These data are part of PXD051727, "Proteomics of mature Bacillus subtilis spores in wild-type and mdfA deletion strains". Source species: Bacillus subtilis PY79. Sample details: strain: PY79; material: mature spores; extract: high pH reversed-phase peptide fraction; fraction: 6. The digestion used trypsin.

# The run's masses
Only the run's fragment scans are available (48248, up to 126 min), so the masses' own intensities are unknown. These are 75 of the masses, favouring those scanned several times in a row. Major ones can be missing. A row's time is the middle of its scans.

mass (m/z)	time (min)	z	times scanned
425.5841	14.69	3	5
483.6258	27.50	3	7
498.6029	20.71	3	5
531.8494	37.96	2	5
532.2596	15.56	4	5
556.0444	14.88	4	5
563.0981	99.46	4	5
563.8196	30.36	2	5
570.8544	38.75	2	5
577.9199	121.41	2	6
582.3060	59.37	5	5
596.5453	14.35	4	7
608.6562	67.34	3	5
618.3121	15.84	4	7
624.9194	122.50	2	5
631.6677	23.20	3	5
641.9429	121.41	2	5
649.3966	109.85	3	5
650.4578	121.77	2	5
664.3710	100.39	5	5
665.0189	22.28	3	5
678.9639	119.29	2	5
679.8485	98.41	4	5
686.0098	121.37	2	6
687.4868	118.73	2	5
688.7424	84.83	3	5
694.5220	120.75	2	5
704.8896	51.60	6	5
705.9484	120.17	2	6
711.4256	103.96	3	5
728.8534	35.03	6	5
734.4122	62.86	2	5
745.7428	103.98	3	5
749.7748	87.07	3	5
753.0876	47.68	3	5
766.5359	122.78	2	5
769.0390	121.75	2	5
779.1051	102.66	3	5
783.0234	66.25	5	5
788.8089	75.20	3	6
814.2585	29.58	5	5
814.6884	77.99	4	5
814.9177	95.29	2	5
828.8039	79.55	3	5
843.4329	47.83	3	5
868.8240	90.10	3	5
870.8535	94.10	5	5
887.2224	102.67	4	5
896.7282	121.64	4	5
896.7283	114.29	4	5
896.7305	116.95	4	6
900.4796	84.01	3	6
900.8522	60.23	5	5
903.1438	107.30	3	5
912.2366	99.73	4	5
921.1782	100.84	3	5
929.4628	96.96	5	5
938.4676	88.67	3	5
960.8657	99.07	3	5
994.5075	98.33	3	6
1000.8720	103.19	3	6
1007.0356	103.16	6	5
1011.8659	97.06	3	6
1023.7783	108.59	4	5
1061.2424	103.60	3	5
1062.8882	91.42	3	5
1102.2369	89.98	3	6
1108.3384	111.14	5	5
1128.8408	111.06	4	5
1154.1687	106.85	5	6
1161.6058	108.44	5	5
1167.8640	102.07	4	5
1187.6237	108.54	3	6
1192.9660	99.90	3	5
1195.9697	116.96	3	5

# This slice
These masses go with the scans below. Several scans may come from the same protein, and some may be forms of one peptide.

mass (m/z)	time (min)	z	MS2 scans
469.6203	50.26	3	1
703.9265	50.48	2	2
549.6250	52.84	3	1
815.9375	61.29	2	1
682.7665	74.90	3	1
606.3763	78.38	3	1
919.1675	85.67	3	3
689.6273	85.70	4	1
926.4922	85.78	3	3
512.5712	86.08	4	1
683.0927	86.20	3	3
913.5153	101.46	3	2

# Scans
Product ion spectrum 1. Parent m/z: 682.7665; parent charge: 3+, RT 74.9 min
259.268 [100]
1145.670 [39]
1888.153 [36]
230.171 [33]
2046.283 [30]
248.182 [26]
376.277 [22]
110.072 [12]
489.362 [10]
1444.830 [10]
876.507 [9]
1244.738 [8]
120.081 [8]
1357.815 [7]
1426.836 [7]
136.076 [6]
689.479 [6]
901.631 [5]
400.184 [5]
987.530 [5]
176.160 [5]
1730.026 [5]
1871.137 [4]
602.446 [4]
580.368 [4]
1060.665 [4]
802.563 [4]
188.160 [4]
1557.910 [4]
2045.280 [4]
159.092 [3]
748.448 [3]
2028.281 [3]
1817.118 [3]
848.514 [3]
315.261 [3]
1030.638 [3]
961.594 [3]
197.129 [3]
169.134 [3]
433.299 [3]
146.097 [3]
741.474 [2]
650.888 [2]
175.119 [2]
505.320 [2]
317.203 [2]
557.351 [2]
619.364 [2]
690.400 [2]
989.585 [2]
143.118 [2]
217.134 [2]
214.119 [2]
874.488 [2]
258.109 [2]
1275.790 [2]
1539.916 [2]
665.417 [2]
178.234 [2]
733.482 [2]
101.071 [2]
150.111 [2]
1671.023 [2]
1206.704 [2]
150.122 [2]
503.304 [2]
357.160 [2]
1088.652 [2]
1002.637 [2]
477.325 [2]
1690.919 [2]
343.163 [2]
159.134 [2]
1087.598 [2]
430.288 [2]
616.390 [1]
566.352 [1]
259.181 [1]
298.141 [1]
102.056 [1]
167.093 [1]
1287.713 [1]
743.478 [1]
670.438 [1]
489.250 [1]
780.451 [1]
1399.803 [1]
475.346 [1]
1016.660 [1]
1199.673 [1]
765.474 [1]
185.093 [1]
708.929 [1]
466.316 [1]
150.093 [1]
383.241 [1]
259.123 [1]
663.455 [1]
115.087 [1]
Leading candidate: (+229.16)-SLNK(+229.16)EDVLSILK(+229.16), probability 0.99
From: Probable NADH-dependent butanol dehydrogenase 1 (yugJ, O05239)
Explained peaks:
b6	1145.670
intact tag	230.171
parent	2046.283
y1	376.277
y2	489.362
b7	1244.738
b8	1357.815
b9-H2O	1426.836
y4	689.479
y6	901.631
y3	602.446
y5	802.563
b5	1030.638
b1	317.203
b10-H2O	1539.916
b11	1671.023
a5	1002.637
b2	430.288
imm E	102.056
y9-NH3++	743.478
y7	1016.660

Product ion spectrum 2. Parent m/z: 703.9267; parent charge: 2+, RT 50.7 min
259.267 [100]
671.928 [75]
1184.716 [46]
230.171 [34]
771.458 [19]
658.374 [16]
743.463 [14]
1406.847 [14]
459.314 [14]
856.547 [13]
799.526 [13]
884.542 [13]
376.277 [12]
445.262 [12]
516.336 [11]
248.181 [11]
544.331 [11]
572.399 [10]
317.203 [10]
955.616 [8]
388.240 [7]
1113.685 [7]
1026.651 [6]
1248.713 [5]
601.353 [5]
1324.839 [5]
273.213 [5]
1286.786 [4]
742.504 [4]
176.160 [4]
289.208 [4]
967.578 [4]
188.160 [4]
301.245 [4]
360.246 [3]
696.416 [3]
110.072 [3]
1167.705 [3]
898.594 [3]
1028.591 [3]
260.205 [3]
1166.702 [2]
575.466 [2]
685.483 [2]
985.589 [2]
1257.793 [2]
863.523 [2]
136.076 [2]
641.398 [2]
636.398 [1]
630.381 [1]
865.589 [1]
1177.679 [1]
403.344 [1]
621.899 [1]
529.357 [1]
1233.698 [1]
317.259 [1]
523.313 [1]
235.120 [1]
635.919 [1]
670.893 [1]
Leading candidate: (+229.16)-SAGVGGIIM(+15.99)K(+229.16), probability 0.99
From: Uncharacterized N-acetyltransferase YjcF (yjcF, O31628)
Explained peaks:
parent-CH4SO++	671.928
intact tag	230.171
b7	771.458
b6	658.374
a7	743.463
parent	1406.847
y2-CH4SO	459.314
a8	856.547
y6-CH4SO	799.526
b8	884.542
y1	376.277
b3	445.262
a4	516.336
b4	544.331
y3-CH4SO	572.399
b1	317.203
y8-CH4SO	955.616
b2	388.240
y9-CH4SO	1026.651
b5	601.353
y5-CH4SO	742.504
a1	289.208
b9-CH4SO	967.578
a2	360.246
y7-CH4SO	898.594
y4-CH4SO	685.483
y6	863.523
y3	636.398
a6	630.381
y2	523.313

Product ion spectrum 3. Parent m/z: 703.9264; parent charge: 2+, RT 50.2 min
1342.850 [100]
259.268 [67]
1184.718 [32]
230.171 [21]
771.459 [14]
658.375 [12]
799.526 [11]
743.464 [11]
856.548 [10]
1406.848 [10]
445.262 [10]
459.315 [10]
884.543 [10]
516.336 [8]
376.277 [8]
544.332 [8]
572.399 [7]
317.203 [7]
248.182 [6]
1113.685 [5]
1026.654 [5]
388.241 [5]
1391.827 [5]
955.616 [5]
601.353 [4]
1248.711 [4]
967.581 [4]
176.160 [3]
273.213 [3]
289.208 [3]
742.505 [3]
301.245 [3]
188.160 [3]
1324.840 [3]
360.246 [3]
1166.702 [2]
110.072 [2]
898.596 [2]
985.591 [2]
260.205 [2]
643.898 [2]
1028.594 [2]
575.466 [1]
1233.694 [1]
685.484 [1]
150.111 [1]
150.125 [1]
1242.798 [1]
The same precursor as scan 2. Recurring here: that scan's b2, b3, b4, b5, b6, b7, b8 and y1.
Leading candidate: (+229.16)-SAGVGGIIM(+15.99)K(+229.16), probability 0.99
From: Uncharacterized N-acetyltransferase YjcF (yjcF, O31628)
Explained peaks:
intact tag	230.171
b7	771.459
b6	658.375
y6-CH4SO	799.526
a7	743.464
a8	856.548
parent	1406.848
b3	445.262
y2-CH4SO	459.315
b8	884.543
a4	516.336
y1	376.277
b4	544.332
y3-CH4SO	572.399
b1	317.203
y9-CH4SO	1026.654
b2	388.241
y8-CH4SO	955.616
b5	601.353
b9-CH4SO	967.581
a1	289.208
y5-CH4SO	742.505
a2	360.246
y7-CH4SO	898.596
y4-CH4SO	685.484

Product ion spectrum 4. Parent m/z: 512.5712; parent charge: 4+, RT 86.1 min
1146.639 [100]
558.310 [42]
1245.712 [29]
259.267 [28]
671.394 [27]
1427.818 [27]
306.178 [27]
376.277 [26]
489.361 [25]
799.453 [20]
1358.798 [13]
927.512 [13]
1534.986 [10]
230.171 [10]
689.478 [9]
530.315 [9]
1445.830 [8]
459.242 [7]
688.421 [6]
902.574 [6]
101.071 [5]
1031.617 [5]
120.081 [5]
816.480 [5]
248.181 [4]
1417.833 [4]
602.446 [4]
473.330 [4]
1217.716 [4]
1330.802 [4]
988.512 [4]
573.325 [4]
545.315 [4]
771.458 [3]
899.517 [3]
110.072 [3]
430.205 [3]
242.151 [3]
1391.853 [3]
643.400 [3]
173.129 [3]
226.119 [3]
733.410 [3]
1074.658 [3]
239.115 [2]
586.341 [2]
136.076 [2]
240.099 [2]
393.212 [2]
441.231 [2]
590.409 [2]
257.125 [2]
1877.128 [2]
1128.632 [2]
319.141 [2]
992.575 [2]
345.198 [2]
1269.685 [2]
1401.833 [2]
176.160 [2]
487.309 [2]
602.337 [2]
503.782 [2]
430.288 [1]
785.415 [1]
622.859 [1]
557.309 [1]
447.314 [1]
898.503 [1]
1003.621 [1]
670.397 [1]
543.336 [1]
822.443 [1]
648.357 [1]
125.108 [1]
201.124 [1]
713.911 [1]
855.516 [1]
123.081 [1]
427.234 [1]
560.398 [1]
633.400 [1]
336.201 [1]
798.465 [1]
Compared with scan 1, the neutral mass is about 0.98 Da heavier. Recurring here: scan 1's b2, y1, y2, y3 and y4. Moved by the same mass: that scan's b5 to 1031.617, b6 to 1146.639, b7 to 1245.712, b8 to 1358.798.
Leading candidate: (+229.16)-SLN(+0.98)K(+229.16)EDVLSILK(+229.16), probability 0.99
From: Probable NADH-dependent butanol dehydrogenase 1 (yugJ, O05239)
Explained peaks:
b6	1146.639
b7	1245.712
b8-NH3++	671.394
b9-H2O	1427.818
y1	376.277
y2	489.361
b8	1358.798
intact tag	230.171
y4	689.478
b9	1445.830
b4	902.574
b5	1031.617
a9	1417.833
y3	602.446
a7	1217.716
a8	1330.802
b3	545.315
int. LS-CO	173.129
b6-H2O	1128.632
int. K(+229.16)E	487.309
int. N(+0.98)K(+229.16)E	602.337
b2	430.288
a5	1003.621
int. LS	201.124

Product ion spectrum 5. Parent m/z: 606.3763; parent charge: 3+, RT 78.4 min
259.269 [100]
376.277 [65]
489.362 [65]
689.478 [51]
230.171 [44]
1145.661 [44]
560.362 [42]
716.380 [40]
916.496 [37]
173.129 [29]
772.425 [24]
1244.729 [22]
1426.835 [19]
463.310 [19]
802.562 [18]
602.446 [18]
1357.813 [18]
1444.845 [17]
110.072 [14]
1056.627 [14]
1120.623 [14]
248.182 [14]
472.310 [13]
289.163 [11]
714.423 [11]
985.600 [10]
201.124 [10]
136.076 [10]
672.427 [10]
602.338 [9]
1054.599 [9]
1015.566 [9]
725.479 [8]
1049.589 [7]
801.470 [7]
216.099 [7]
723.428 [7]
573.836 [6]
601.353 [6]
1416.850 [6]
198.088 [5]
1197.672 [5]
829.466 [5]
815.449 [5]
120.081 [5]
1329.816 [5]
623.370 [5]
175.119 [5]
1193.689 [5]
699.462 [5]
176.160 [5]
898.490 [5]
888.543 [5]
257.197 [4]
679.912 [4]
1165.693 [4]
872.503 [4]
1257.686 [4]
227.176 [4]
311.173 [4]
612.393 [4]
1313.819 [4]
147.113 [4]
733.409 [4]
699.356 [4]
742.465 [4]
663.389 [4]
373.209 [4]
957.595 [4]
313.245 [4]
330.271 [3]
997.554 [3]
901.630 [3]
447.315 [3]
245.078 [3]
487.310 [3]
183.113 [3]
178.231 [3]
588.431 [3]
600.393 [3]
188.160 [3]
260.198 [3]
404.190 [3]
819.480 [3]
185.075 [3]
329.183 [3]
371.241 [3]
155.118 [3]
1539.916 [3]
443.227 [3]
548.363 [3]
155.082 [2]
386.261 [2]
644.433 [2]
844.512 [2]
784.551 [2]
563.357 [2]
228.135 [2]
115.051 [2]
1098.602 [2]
Relative to scan 1, this peptide measures about 229.17 Da lighter. Recurring here: scan 1's y1, y2, y3, y4, y5 and y6. Moved by the same mass: scan 1's b2 to 201.124, b5 to 801.470, b6 to 916.496, b7 to 1015.566.
Leading candidate: SLNK(+229.16)EDVLSILK(+229.16), probability 0.99
From: Probable NADH-dependent butanol dehydrogenase 1 (yugJ, O05239)
Explained peaks:
y1	376.277
y2	489.362
y4	689.478
intact tag	230.171
int. NK(+229.16)ED	716.380
b6	916.496
a2	173.129
y5	802.562
y3	602.446
b2	201.124
b4	672.427
int. K(+229.16)ED	602.338
b7	1015.566
b5	801.470
int. NK(+229.16)E	601.353
b9-H2O	1197.672
b6-H2O	898.490
b7-H2O	997.554
y6	901.630
b2-H2O	183.113
a4	644.433
y5-H2O	784.551

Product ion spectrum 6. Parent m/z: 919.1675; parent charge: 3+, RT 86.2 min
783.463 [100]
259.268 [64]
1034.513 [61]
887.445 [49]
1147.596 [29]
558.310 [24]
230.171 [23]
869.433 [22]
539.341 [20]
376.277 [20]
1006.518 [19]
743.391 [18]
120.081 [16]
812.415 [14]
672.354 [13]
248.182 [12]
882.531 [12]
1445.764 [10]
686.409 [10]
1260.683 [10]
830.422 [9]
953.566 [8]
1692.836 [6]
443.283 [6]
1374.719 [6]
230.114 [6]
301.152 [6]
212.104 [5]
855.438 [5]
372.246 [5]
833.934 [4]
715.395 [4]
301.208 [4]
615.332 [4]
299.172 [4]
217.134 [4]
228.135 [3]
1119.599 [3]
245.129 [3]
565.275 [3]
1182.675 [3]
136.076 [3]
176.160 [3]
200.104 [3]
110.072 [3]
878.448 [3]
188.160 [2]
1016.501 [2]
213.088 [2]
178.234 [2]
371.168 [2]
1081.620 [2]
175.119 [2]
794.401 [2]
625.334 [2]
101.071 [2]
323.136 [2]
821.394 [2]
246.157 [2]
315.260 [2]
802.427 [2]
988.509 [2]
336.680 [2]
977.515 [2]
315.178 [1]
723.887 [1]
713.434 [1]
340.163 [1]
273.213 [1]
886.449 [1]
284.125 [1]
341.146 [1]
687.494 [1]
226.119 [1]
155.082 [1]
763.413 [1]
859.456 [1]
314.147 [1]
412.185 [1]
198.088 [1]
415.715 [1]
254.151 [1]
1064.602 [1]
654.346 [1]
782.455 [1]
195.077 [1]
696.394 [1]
Leading candidate: (+229.16)-AAADGGASGFILNAQTQAVPFYK(+229.16), probability 0.99
From: Uncharacterized N-acetyltransferase YjcF (yjcF, O31628)
Explained peaks:
y4	783.463
b10	1034.513
b9	887.445
b11	1147.596
b4	558.310
intact tag	230.171
b9-H2O	869.433
y2	539.341
y1	376.277
a10	1006.518
b7	743.391
imm F	120.081
b8-H2O	812.415
b6	672.354
y5	882.531
b14	1445.764
y3	686.409
b12	1260.683
b8	830.422
y6	953.566
b3	443.283
b13	1374.719
int. QT	230.114
int. AQT	301.152
int. QT-H2O	212.104
b2	372.246
a7	715.395
b1	301.208
b5	615.332
int. LNA	299.172
int. PF-CO	217.134
int. LN	228.135
a11	1119.599
int. PF	245.129
y8	1182.675
imm Y	136.076
int. AQ	200.104
b10-H2O	1016.501
y7	1081.620
imm Q	101.071
a8	802.427
a1	273.213
a9	859.456
int. NAQ	314.147
y7-NH3	1064.602
b6-H2O	654.346

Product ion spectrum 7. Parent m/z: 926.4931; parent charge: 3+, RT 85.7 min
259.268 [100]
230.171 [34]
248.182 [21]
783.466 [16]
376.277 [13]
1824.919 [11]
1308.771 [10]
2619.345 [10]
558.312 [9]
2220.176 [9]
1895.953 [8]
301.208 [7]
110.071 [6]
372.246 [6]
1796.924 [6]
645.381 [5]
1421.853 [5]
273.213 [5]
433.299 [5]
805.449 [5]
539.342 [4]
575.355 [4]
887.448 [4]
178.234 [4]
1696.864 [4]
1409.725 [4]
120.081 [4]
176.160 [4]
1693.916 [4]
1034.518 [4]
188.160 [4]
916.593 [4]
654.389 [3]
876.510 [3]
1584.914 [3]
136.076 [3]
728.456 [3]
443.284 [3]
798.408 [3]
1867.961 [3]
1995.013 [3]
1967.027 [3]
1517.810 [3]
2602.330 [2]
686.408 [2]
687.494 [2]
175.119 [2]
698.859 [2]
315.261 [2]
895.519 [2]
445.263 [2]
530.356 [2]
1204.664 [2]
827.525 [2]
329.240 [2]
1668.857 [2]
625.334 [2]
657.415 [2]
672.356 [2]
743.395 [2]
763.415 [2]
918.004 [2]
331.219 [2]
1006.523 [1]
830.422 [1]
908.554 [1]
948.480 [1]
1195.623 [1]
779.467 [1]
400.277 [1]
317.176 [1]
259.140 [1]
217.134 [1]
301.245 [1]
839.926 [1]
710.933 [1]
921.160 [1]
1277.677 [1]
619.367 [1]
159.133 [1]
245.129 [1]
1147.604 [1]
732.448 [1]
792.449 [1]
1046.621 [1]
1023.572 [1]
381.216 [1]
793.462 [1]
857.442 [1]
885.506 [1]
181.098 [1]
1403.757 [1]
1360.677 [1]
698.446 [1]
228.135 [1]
Leading candidate: no peptide assigned

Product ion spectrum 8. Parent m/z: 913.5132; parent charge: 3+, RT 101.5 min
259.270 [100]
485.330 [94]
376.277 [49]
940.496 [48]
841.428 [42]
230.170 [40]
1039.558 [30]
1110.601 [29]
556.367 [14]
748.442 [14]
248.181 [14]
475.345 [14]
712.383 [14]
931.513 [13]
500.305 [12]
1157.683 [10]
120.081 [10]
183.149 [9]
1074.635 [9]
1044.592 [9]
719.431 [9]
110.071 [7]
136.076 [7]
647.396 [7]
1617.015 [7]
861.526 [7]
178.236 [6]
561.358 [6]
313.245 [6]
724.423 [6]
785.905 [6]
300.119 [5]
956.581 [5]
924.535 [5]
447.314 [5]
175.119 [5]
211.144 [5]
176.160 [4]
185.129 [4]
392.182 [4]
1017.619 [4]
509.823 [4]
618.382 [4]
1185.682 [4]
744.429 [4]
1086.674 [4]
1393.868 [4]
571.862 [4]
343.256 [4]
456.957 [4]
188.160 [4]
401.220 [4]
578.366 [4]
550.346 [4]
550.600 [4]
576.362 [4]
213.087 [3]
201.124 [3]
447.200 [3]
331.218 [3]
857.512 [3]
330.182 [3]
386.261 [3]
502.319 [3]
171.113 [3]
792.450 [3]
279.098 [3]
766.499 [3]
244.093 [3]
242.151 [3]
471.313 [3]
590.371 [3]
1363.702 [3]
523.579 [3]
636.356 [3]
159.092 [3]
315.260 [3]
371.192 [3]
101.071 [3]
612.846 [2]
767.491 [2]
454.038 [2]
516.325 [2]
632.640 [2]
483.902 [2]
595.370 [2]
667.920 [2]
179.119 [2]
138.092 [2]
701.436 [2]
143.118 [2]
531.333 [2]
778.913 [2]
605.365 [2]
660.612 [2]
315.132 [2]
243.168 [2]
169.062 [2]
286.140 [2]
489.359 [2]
Leading candidate: (+229.16)-IQFTPDLLPSDVTGVSIYNAK(+229.16) at M+2, probability 0.99
From: Uncharacterized protein YeaC (yeaC, P94474)
Explained peaks:
y1	376.277
intact tag	230.170
b6	931.513
b8	1157.683
imm F	120.081
b7	1044.592
b4	719.431
imm Y	136.076
y3	561.358
y4	724.423
y6	924.535
y2	447.314
b3	618.382
b1	343.256
b2	471.313
a1	315.260
imm Q	101.071

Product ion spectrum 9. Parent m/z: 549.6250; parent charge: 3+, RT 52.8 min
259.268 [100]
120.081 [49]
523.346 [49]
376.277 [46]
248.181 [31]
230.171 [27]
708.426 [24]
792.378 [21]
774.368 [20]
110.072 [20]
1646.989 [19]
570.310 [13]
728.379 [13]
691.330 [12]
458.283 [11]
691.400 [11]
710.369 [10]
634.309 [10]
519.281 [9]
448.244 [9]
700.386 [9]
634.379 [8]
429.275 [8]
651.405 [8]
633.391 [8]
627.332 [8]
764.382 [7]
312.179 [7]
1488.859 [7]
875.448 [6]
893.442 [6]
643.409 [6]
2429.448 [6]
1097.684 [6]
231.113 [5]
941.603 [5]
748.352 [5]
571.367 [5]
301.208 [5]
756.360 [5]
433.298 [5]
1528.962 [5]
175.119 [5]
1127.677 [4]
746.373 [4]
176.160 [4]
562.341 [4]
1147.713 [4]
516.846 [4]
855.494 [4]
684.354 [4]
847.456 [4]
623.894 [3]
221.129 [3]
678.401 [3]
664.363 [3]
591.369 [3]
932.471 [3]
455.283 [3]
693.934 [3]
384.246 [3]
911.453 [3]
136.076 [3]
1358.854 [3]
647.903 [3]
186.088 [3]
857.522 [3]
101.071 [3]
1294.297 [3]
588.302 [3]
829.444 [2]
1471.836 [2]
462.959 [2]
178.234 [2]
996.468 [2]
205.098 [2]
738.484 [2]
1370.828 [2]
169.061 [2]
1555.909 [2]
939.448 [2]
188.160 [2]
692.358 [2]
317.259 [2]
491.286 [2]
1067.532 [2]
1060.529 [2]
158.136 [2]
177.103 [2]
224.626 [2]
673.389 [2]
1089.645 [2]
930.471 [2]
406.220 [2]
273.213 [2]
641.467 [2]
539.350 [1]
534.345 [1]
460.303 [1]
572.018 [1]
Leading candidate: (+229.16)-AM(+15.99)AN(+0.98)GTFGQFK(+229.16), probability 0.99
From: Probable NADH-dependent butanol dehydrogenase 1 (yugJ, O05239)
Explained peaks:
imm F	120.081
y2	523.346
y1	376.277
intact tag	230.171
y4	708.426
b6	792.378
b6-H2O	774.368
b4-CH4SO	570.310
b6-CH4SO	728.379
b5	691.330
y4-NH3	691.400
b4	634.309
b3	519.281
b2	448.244
y3-NH3	634.379
y3	651.405
y3-H2O	633.391
b5-CH4SO	627.332
a6	764.382
b7-CH4SO	875.448
b1	301.208
y5	855.494
b8-CH4SO	932.471
b3-CH4SO	455.283
b2-CH4SO	384.246
a7	911.453
imm Q	101.071
b8	996.468
b7	939.448
a3	491.286
b9-CH4SO	1060.529
a1	273.213

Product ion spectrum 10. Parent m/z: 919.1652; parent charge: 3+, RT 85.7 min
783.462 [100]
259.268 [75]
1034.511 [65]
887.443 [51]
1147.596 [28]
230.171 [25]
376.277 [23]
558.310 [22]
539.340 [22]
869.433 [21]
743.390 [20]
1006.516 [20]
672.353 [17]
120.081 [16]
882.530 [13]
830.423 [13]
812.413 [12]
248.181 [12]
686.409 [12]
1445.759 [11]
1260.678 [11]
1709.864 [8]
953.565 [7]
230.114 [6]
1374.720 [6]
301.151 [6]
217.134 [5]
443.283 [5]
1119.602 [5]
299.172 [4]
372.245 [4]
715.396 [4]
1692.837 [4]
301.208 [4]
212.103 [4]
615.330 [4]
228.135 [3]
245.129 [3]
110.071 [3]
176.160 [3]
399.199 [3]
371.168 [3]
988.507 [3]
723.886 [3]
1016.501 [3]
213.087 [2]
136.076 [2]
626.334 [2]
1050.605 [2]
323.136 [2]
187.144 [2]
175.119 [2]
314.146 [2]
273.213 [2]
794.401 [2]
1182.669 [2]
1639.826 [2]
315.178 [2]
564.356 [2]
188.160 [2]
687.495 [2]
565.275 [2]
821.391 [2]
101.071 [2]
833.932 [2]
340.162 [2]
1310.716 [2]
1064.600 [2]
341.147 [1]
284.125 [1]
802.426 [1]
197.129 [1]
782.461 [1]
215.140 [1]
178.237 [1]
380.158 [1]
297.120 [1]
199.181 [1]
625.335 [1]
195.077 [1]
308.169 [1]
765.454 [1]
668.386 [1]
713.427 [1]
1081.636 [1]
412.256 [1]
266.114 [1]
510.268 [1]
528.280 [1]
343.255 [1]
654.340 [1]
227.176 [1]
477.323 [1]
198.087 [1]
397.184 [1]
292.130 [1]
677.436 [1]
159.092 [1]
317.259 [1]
Same precursor as scan 6. Shared peaks include scan 6's y1, y2, y3, y4, y5, y6, y7 and y8.
Leading candidate: (+229.16)-AAADGGASGFILNAQTQAVPFYK(+229.16), probability 0.99
From: Uncharacterized N-acetyltransferase YjcF (yjcF, O31628)
Explained peaks:
y4	783.462
b10	1034.511
b9	887.443
b11	1147.596
intact tag	230.171
y1	376.277
b4	558.310
y2	539.340
b9-H2O	869.433
b7	743.390
a10	1006.516
b6	672.353
imm F	120.081
y5	882.530
b8	830.423
b8-H2O	812.413
y3	686.409
b14	1445.759
b12	1260.678
y6	953.565
int. QT	230.114
b13	1374.720
int. AQT	301.151
int. PF-CO	217.134
b3	443.283
a11	1119.602
int. LNA	299.172
b2	372.245
a7	715.396
b1	301.208
int. QT-H2O	212.103
b5	615.330
int. LN	228.135
int. PF	245.129
b10-H2O	1016.501
imm Y	136.076
int. NAQ	314.146
a1	273.213
y8	1182.669
imm Q	101.071
y7-NH3	1064.600
a8	802.426
int. VP	197.129
int. IL-CO	199.181
y4-H2O	765.454
y7	1081.636
int. ILNA	412.256
b6-H2O	654.340
int. IL	227.176
int. SGF	292.130

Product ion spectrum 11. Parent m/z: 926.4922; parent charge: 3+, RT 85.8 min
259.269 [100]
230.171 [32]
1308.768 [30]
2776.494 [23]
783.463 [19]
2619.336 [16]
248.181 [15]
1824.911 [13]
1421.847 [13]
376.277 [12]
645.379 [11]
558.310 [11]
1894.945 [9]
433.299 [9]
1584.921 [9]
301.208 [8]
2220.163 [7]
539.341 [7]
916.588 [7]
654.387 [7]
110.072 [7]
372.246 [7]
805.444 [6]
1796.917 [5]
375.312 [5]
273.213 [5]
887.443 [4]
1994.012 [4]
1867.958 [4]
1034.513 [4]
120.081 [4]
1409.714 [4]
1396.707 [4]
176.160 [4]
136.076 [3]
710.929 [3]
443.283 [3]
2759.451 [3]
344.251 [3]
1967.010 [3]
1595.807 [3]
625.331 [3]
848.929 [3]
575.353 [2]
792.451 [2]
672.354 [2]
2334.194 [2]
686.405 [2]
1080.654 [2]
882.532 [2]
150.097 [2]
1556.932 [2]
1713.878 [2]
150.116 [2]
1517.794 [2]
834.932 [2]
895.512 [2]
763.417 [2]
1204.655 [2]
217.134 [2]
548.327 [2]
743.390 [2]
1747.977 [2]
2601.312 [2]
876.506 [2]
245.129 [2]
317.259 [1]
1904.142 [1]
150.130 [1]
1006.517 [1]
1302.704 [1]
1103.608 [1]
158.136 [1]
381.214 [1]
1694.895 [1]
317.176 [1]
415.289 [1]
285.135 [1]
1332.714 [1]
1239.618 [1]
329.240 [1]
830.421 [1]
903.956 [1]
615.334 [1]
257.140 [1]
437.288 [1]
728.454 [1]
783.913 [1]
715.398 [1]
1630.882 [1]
Leading candidate: not identified

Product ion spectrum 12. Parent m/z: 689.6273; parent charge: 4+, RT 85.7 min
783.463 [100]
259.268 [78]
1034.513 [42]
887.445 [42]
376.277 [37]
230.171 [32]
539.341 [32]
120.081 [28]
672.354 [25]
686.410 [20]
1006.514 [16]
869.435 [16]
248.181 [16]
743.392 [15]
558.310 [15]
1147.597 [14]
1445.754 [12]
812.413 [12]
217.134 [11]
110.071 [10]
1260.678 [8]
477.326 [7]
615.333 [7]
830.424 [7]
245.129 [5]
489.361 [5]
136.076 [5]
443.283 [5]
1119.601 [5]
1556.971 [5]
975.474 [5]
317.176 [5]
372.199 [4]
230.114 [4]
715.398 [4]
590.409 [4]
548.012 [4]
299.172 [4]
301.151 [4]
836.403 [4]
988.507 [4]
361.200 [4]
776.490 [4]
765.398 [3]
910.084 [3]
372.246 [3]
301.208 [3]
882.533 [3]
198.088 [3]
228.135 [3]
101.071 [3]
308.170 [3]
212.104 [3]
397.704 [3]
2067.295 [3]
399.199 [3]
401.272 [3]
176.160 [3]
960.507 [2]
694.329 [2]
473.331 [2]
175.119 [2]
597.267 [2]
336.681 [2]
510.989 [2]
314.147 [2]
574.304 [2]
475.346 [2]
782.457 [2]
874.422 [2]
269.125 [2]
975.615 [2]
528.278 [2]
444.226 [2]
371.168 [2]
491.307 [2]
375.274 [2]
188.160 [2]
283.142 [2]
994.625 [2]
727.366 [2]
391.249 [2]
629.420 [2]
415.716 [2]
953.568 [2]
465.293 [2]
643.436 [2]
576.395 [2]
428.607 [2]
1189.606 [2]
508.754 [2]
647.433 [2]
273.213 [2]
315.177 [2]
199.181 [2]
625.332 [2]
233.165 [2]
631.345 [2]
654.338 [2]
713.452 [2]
Same neutral mass as scan 6, at another charge and at about the same time. The peaks in common include that scan's b12, b14, y1, y2, y3, y4, y5 and y6.
Leading candidate: (+229.16)-AAADGGASGFILNAQTQAVPFYK(+229.16), probability 0.99
From: Uncharacterized N-acetyltransferase YjcF (yjcF, O31628)
Explained peaks:
y4	783.463
b10	1034.513
b9	887.445
y1	376.277
intact tag	230.171
y2	539.341
imm F	120.081
b6	672.354
y3	686.410
a10	1006.514
b9-H2O	869.435
b7	743.392
b4	558.310
b11	1147.597
b14	1445.754
b8-H2O	812.413
int. PF-CO	217.134
b12	1260.678
b5	615.333
b8	830.424
int. PF	245.129
imm Y	136.076
b3	443.283
a11	1119.601
int. QT	230.114
a7	715.398
int. LNA	299.172
int. AQT	301.151
b2	372.246
b1	301.208
y5	882.533
int. LN	228.135
imm Q	101.071
int. QT-H2O	212.104
int. NAQ	314.147
int. AQT-H2O	283.142
y6	953.568
a1	273.213
b6-H2O	654.338

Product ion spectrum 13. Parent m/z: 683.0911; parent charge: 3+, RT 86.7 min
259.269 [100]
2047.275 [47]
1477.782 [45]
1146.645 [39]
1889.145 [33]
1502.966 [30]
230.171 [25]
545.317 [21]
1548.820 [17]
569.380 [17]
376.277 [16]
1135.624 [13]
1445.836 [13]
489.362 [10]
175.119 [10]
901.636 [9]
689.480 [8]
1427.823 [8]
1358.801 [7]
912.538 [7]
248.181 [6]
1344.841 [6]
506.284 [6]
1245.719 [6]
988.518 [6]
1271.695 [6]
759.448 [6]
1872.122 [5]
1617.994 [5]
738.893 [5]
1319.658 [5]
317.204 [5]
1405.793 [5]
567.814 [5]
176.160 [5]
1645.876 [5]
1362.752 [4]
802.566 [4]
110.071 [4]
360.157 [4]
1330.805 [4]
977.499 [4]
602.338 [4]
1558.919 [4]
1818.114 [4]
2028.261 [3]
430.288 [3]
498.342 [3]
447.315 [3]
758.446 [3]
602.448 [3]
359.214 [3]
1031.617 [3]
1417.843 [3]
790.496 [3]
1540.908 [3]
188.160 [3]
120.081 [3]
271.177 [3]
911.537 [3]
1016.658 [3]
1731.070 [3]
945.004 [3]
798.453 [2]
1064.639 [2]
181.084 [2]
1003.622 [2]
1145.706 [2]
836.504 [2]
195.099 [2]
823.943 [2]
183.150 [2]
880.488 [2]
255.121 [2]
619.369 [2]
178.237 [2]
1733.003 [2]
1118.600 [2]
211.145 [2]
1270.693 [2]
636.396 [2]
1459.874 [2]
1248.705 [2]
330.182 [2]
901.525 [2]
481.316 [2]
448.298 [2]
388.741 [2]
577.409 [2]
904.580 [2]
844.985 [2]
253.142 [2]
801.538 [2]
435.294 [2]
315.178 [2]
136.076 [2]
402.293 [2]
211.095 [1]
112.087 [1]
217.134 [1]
Same neutral mass as scan 4, at another charge. Recurring here: that scan's b6, b7, b8, b9, y1, y2, y3 and y4.
Leading candidate: (+229.16)-SLN(+0.98)K(+229.16)EDVLSILK(+229.16), probability 0.99
From: Probable NADH-dependent butanol dehydrogenase 1 (yugJ, O05239)
Explained peaks:
parent	2047.275
b6	1146.645
y9	1502.966
intact tag	230.171
b3	545.317
y1	376.277
b9	1445.836
y2	489.362
y6	901.636
y4	689.480
b9-H2O	1427.823
b8	1358.801
b7	1245.719
y10	1617.994
b1	317.204
y5	802.566
a8	1330.805
int. N(+0.98)K(+229.16)E	602.338
b10	1558.919
b2	430.288
y3	602.448
b5	1031.617
a9	1417.843
b10-H2O	1540.908
y7	1016.658
y11	1731.070
a5	1003.622
y8	1145.706
b11++	836.504
a2	402.293

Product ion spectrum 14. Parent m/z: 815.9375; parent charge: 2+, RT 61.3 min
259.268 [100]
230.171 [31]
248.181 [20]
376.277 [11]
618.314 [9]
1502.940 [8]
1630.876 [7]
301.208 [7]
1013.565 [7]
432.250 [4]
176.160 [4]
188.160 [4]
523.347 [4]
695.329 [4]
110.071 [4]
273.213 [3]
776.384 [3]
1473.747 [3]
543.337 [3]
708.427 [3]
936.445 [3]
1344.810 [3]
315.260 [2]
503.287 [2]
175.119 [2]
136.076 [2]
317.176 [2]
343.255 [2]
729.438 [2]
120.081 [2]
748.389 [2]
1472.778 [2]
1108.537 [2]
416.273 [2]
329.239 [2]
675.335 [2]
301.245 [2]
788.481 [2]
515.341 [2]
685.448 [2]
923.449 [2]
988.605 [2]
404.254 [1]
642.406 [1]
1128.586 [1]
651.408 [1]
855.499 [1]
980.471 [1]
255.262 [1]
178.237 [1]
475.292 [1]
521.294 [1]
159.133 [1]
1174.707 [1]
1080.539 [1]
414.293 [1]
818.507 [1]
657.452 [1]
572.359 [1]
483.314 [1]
Compared with scan 9, this peptide measures about 15.99 Da lighter. The peaks in common include that scan's b1, y1, y2, y3, y4 and y5. Shifted by that mass: that scan's b2 to 432.250, b3 to 503.287, b4 to 618.314, b5 to 675.335, b6 to 776.384.
Leading candidate: (+229.16)-AMAN(+0.98)GTFGQFK(+229.16), probability 0.99
From: Probable NADH-dependent butanol dehydrogenase 1 (yugJ, O05239)
Explained peaks:
intact tag	230.171
y1	376.277
b4	618.314
parent	1630.876
b1	301.208
y7	1013.565
b2	432.250
y2	523.347
a1	273.213
b6	776.384
y4	708.427
b3	503.287
imm F	120.081
a6	748.389
b9	1108.537
b5	675.335
b7	923.449
a2	404.254
y8	1128.586
y3	651.408
y5	855.499
b8	980.471
a3	475.292
a9	1080.539

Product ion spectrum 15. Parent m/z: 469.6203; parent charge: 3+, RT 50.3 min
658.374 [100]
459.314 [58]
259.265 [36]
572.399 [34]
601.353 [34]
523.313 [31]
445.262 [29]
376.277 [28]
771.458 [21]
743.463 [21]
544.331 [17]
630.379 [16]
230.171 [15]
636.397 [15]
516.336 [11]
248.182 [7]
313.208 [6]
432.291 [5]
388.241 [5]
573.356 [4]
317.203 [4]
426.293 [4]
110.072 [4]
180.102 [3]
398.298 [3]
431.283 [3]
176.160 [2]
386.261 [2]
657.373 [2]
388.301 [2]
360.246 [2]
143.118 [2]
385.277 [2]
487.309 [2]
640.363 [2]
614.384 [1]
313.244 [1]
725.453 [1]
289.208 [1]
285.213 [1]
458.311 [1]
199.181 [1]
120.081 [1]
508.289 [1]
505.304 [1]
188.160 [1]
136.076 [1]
The same neutral mass as scan 2, at another charge and at about the same time. Shared peaks include that scan's b3, b4, b5, b6, b7, y1, y2 and y3.
Leading candidate: (+229.16)-SAGVGGIIM(+15.99)K(+229.16), probability 0.99
From: Uncharacterized N-acetyltransferase YjcF (yjcF, O31628)
Explained peaks:
b6	658.374
y2-CH4SO	459.314
y3-CH4SO	572.399
b5	601.353
y2	523.313
b3	445.262
y1	376.277
b7	771.458
a7	743.463
b4	544.331
a6	630.379
intact tag	230.171
y3	636.397
a4	516.336
b2	388.241
a5	573.356
b1	317.203
a2	360.246
b6-H2O	640.363
a1	289.208
y2-H2O	505.304

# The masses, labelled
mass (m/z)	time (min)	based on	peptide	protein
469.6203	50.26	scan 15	(+229.16)-SAGVGGIIM(+15.99)K(+229.16)	yjcF
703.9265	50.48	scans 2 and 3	(+229.16)-SAGVGGIIM(+15.99)K(+229.16)	yjcF
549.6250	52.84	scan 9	(+229.16)-AM(+15.99)AN(+0.98)GTFGQFK(+229.16)	yugJ
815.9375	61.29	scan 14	(+229.16)-AMAN(+0.98)GTFGQFK(+229.16)	yugJ
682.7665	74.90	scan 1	(+229.16)-SLNK(+229.16)EDVLSILK(+229.16)	yugJ
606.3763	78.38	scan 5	SLNK(+229.16)EDVLSILK(+229.16)	yugJ
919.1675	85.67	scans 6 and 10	(+229.16)-AAADGGASGFILNAQTQAVPFYK(+229.16)	yjcF
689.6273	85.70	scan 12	(+229.16)-AAADGGASGFILNAQTQAVPFYK(+229.16)	yjcF
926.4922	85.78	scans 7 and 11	unlabelled	-
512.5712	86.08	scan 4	(+229.16)-SLN(+0.98)K(+229.16)EDVLSILK(+229.16)	yugJ
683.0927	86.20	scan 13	(+229.16)-SLN(+0.98)K(+229.16)EDVLSILK(+229.16)	yugJ
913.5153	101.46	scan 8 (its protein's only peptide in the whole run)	(+229.16)-IQFTPDLLPSDVTGVSIYNAK(+229.16) at M+2	yeaC (rests on one peptide)

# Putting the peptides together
- Scans 1, 4, 5, 9, 13 and 14: 2 peptides of Probable NADH-dependent butanol dehydrogenase 1 (yugJ, O05239). These scans cover residues 362-384 of its 387 residues.
- Scans 2, 3, 6, 10, 12 and 15: 2 peptides of Uncharacterized N-acetyltransferase YjcF (yjcF, O31628). These scans cover residues 79-88 and 93-115 of its 140 residues.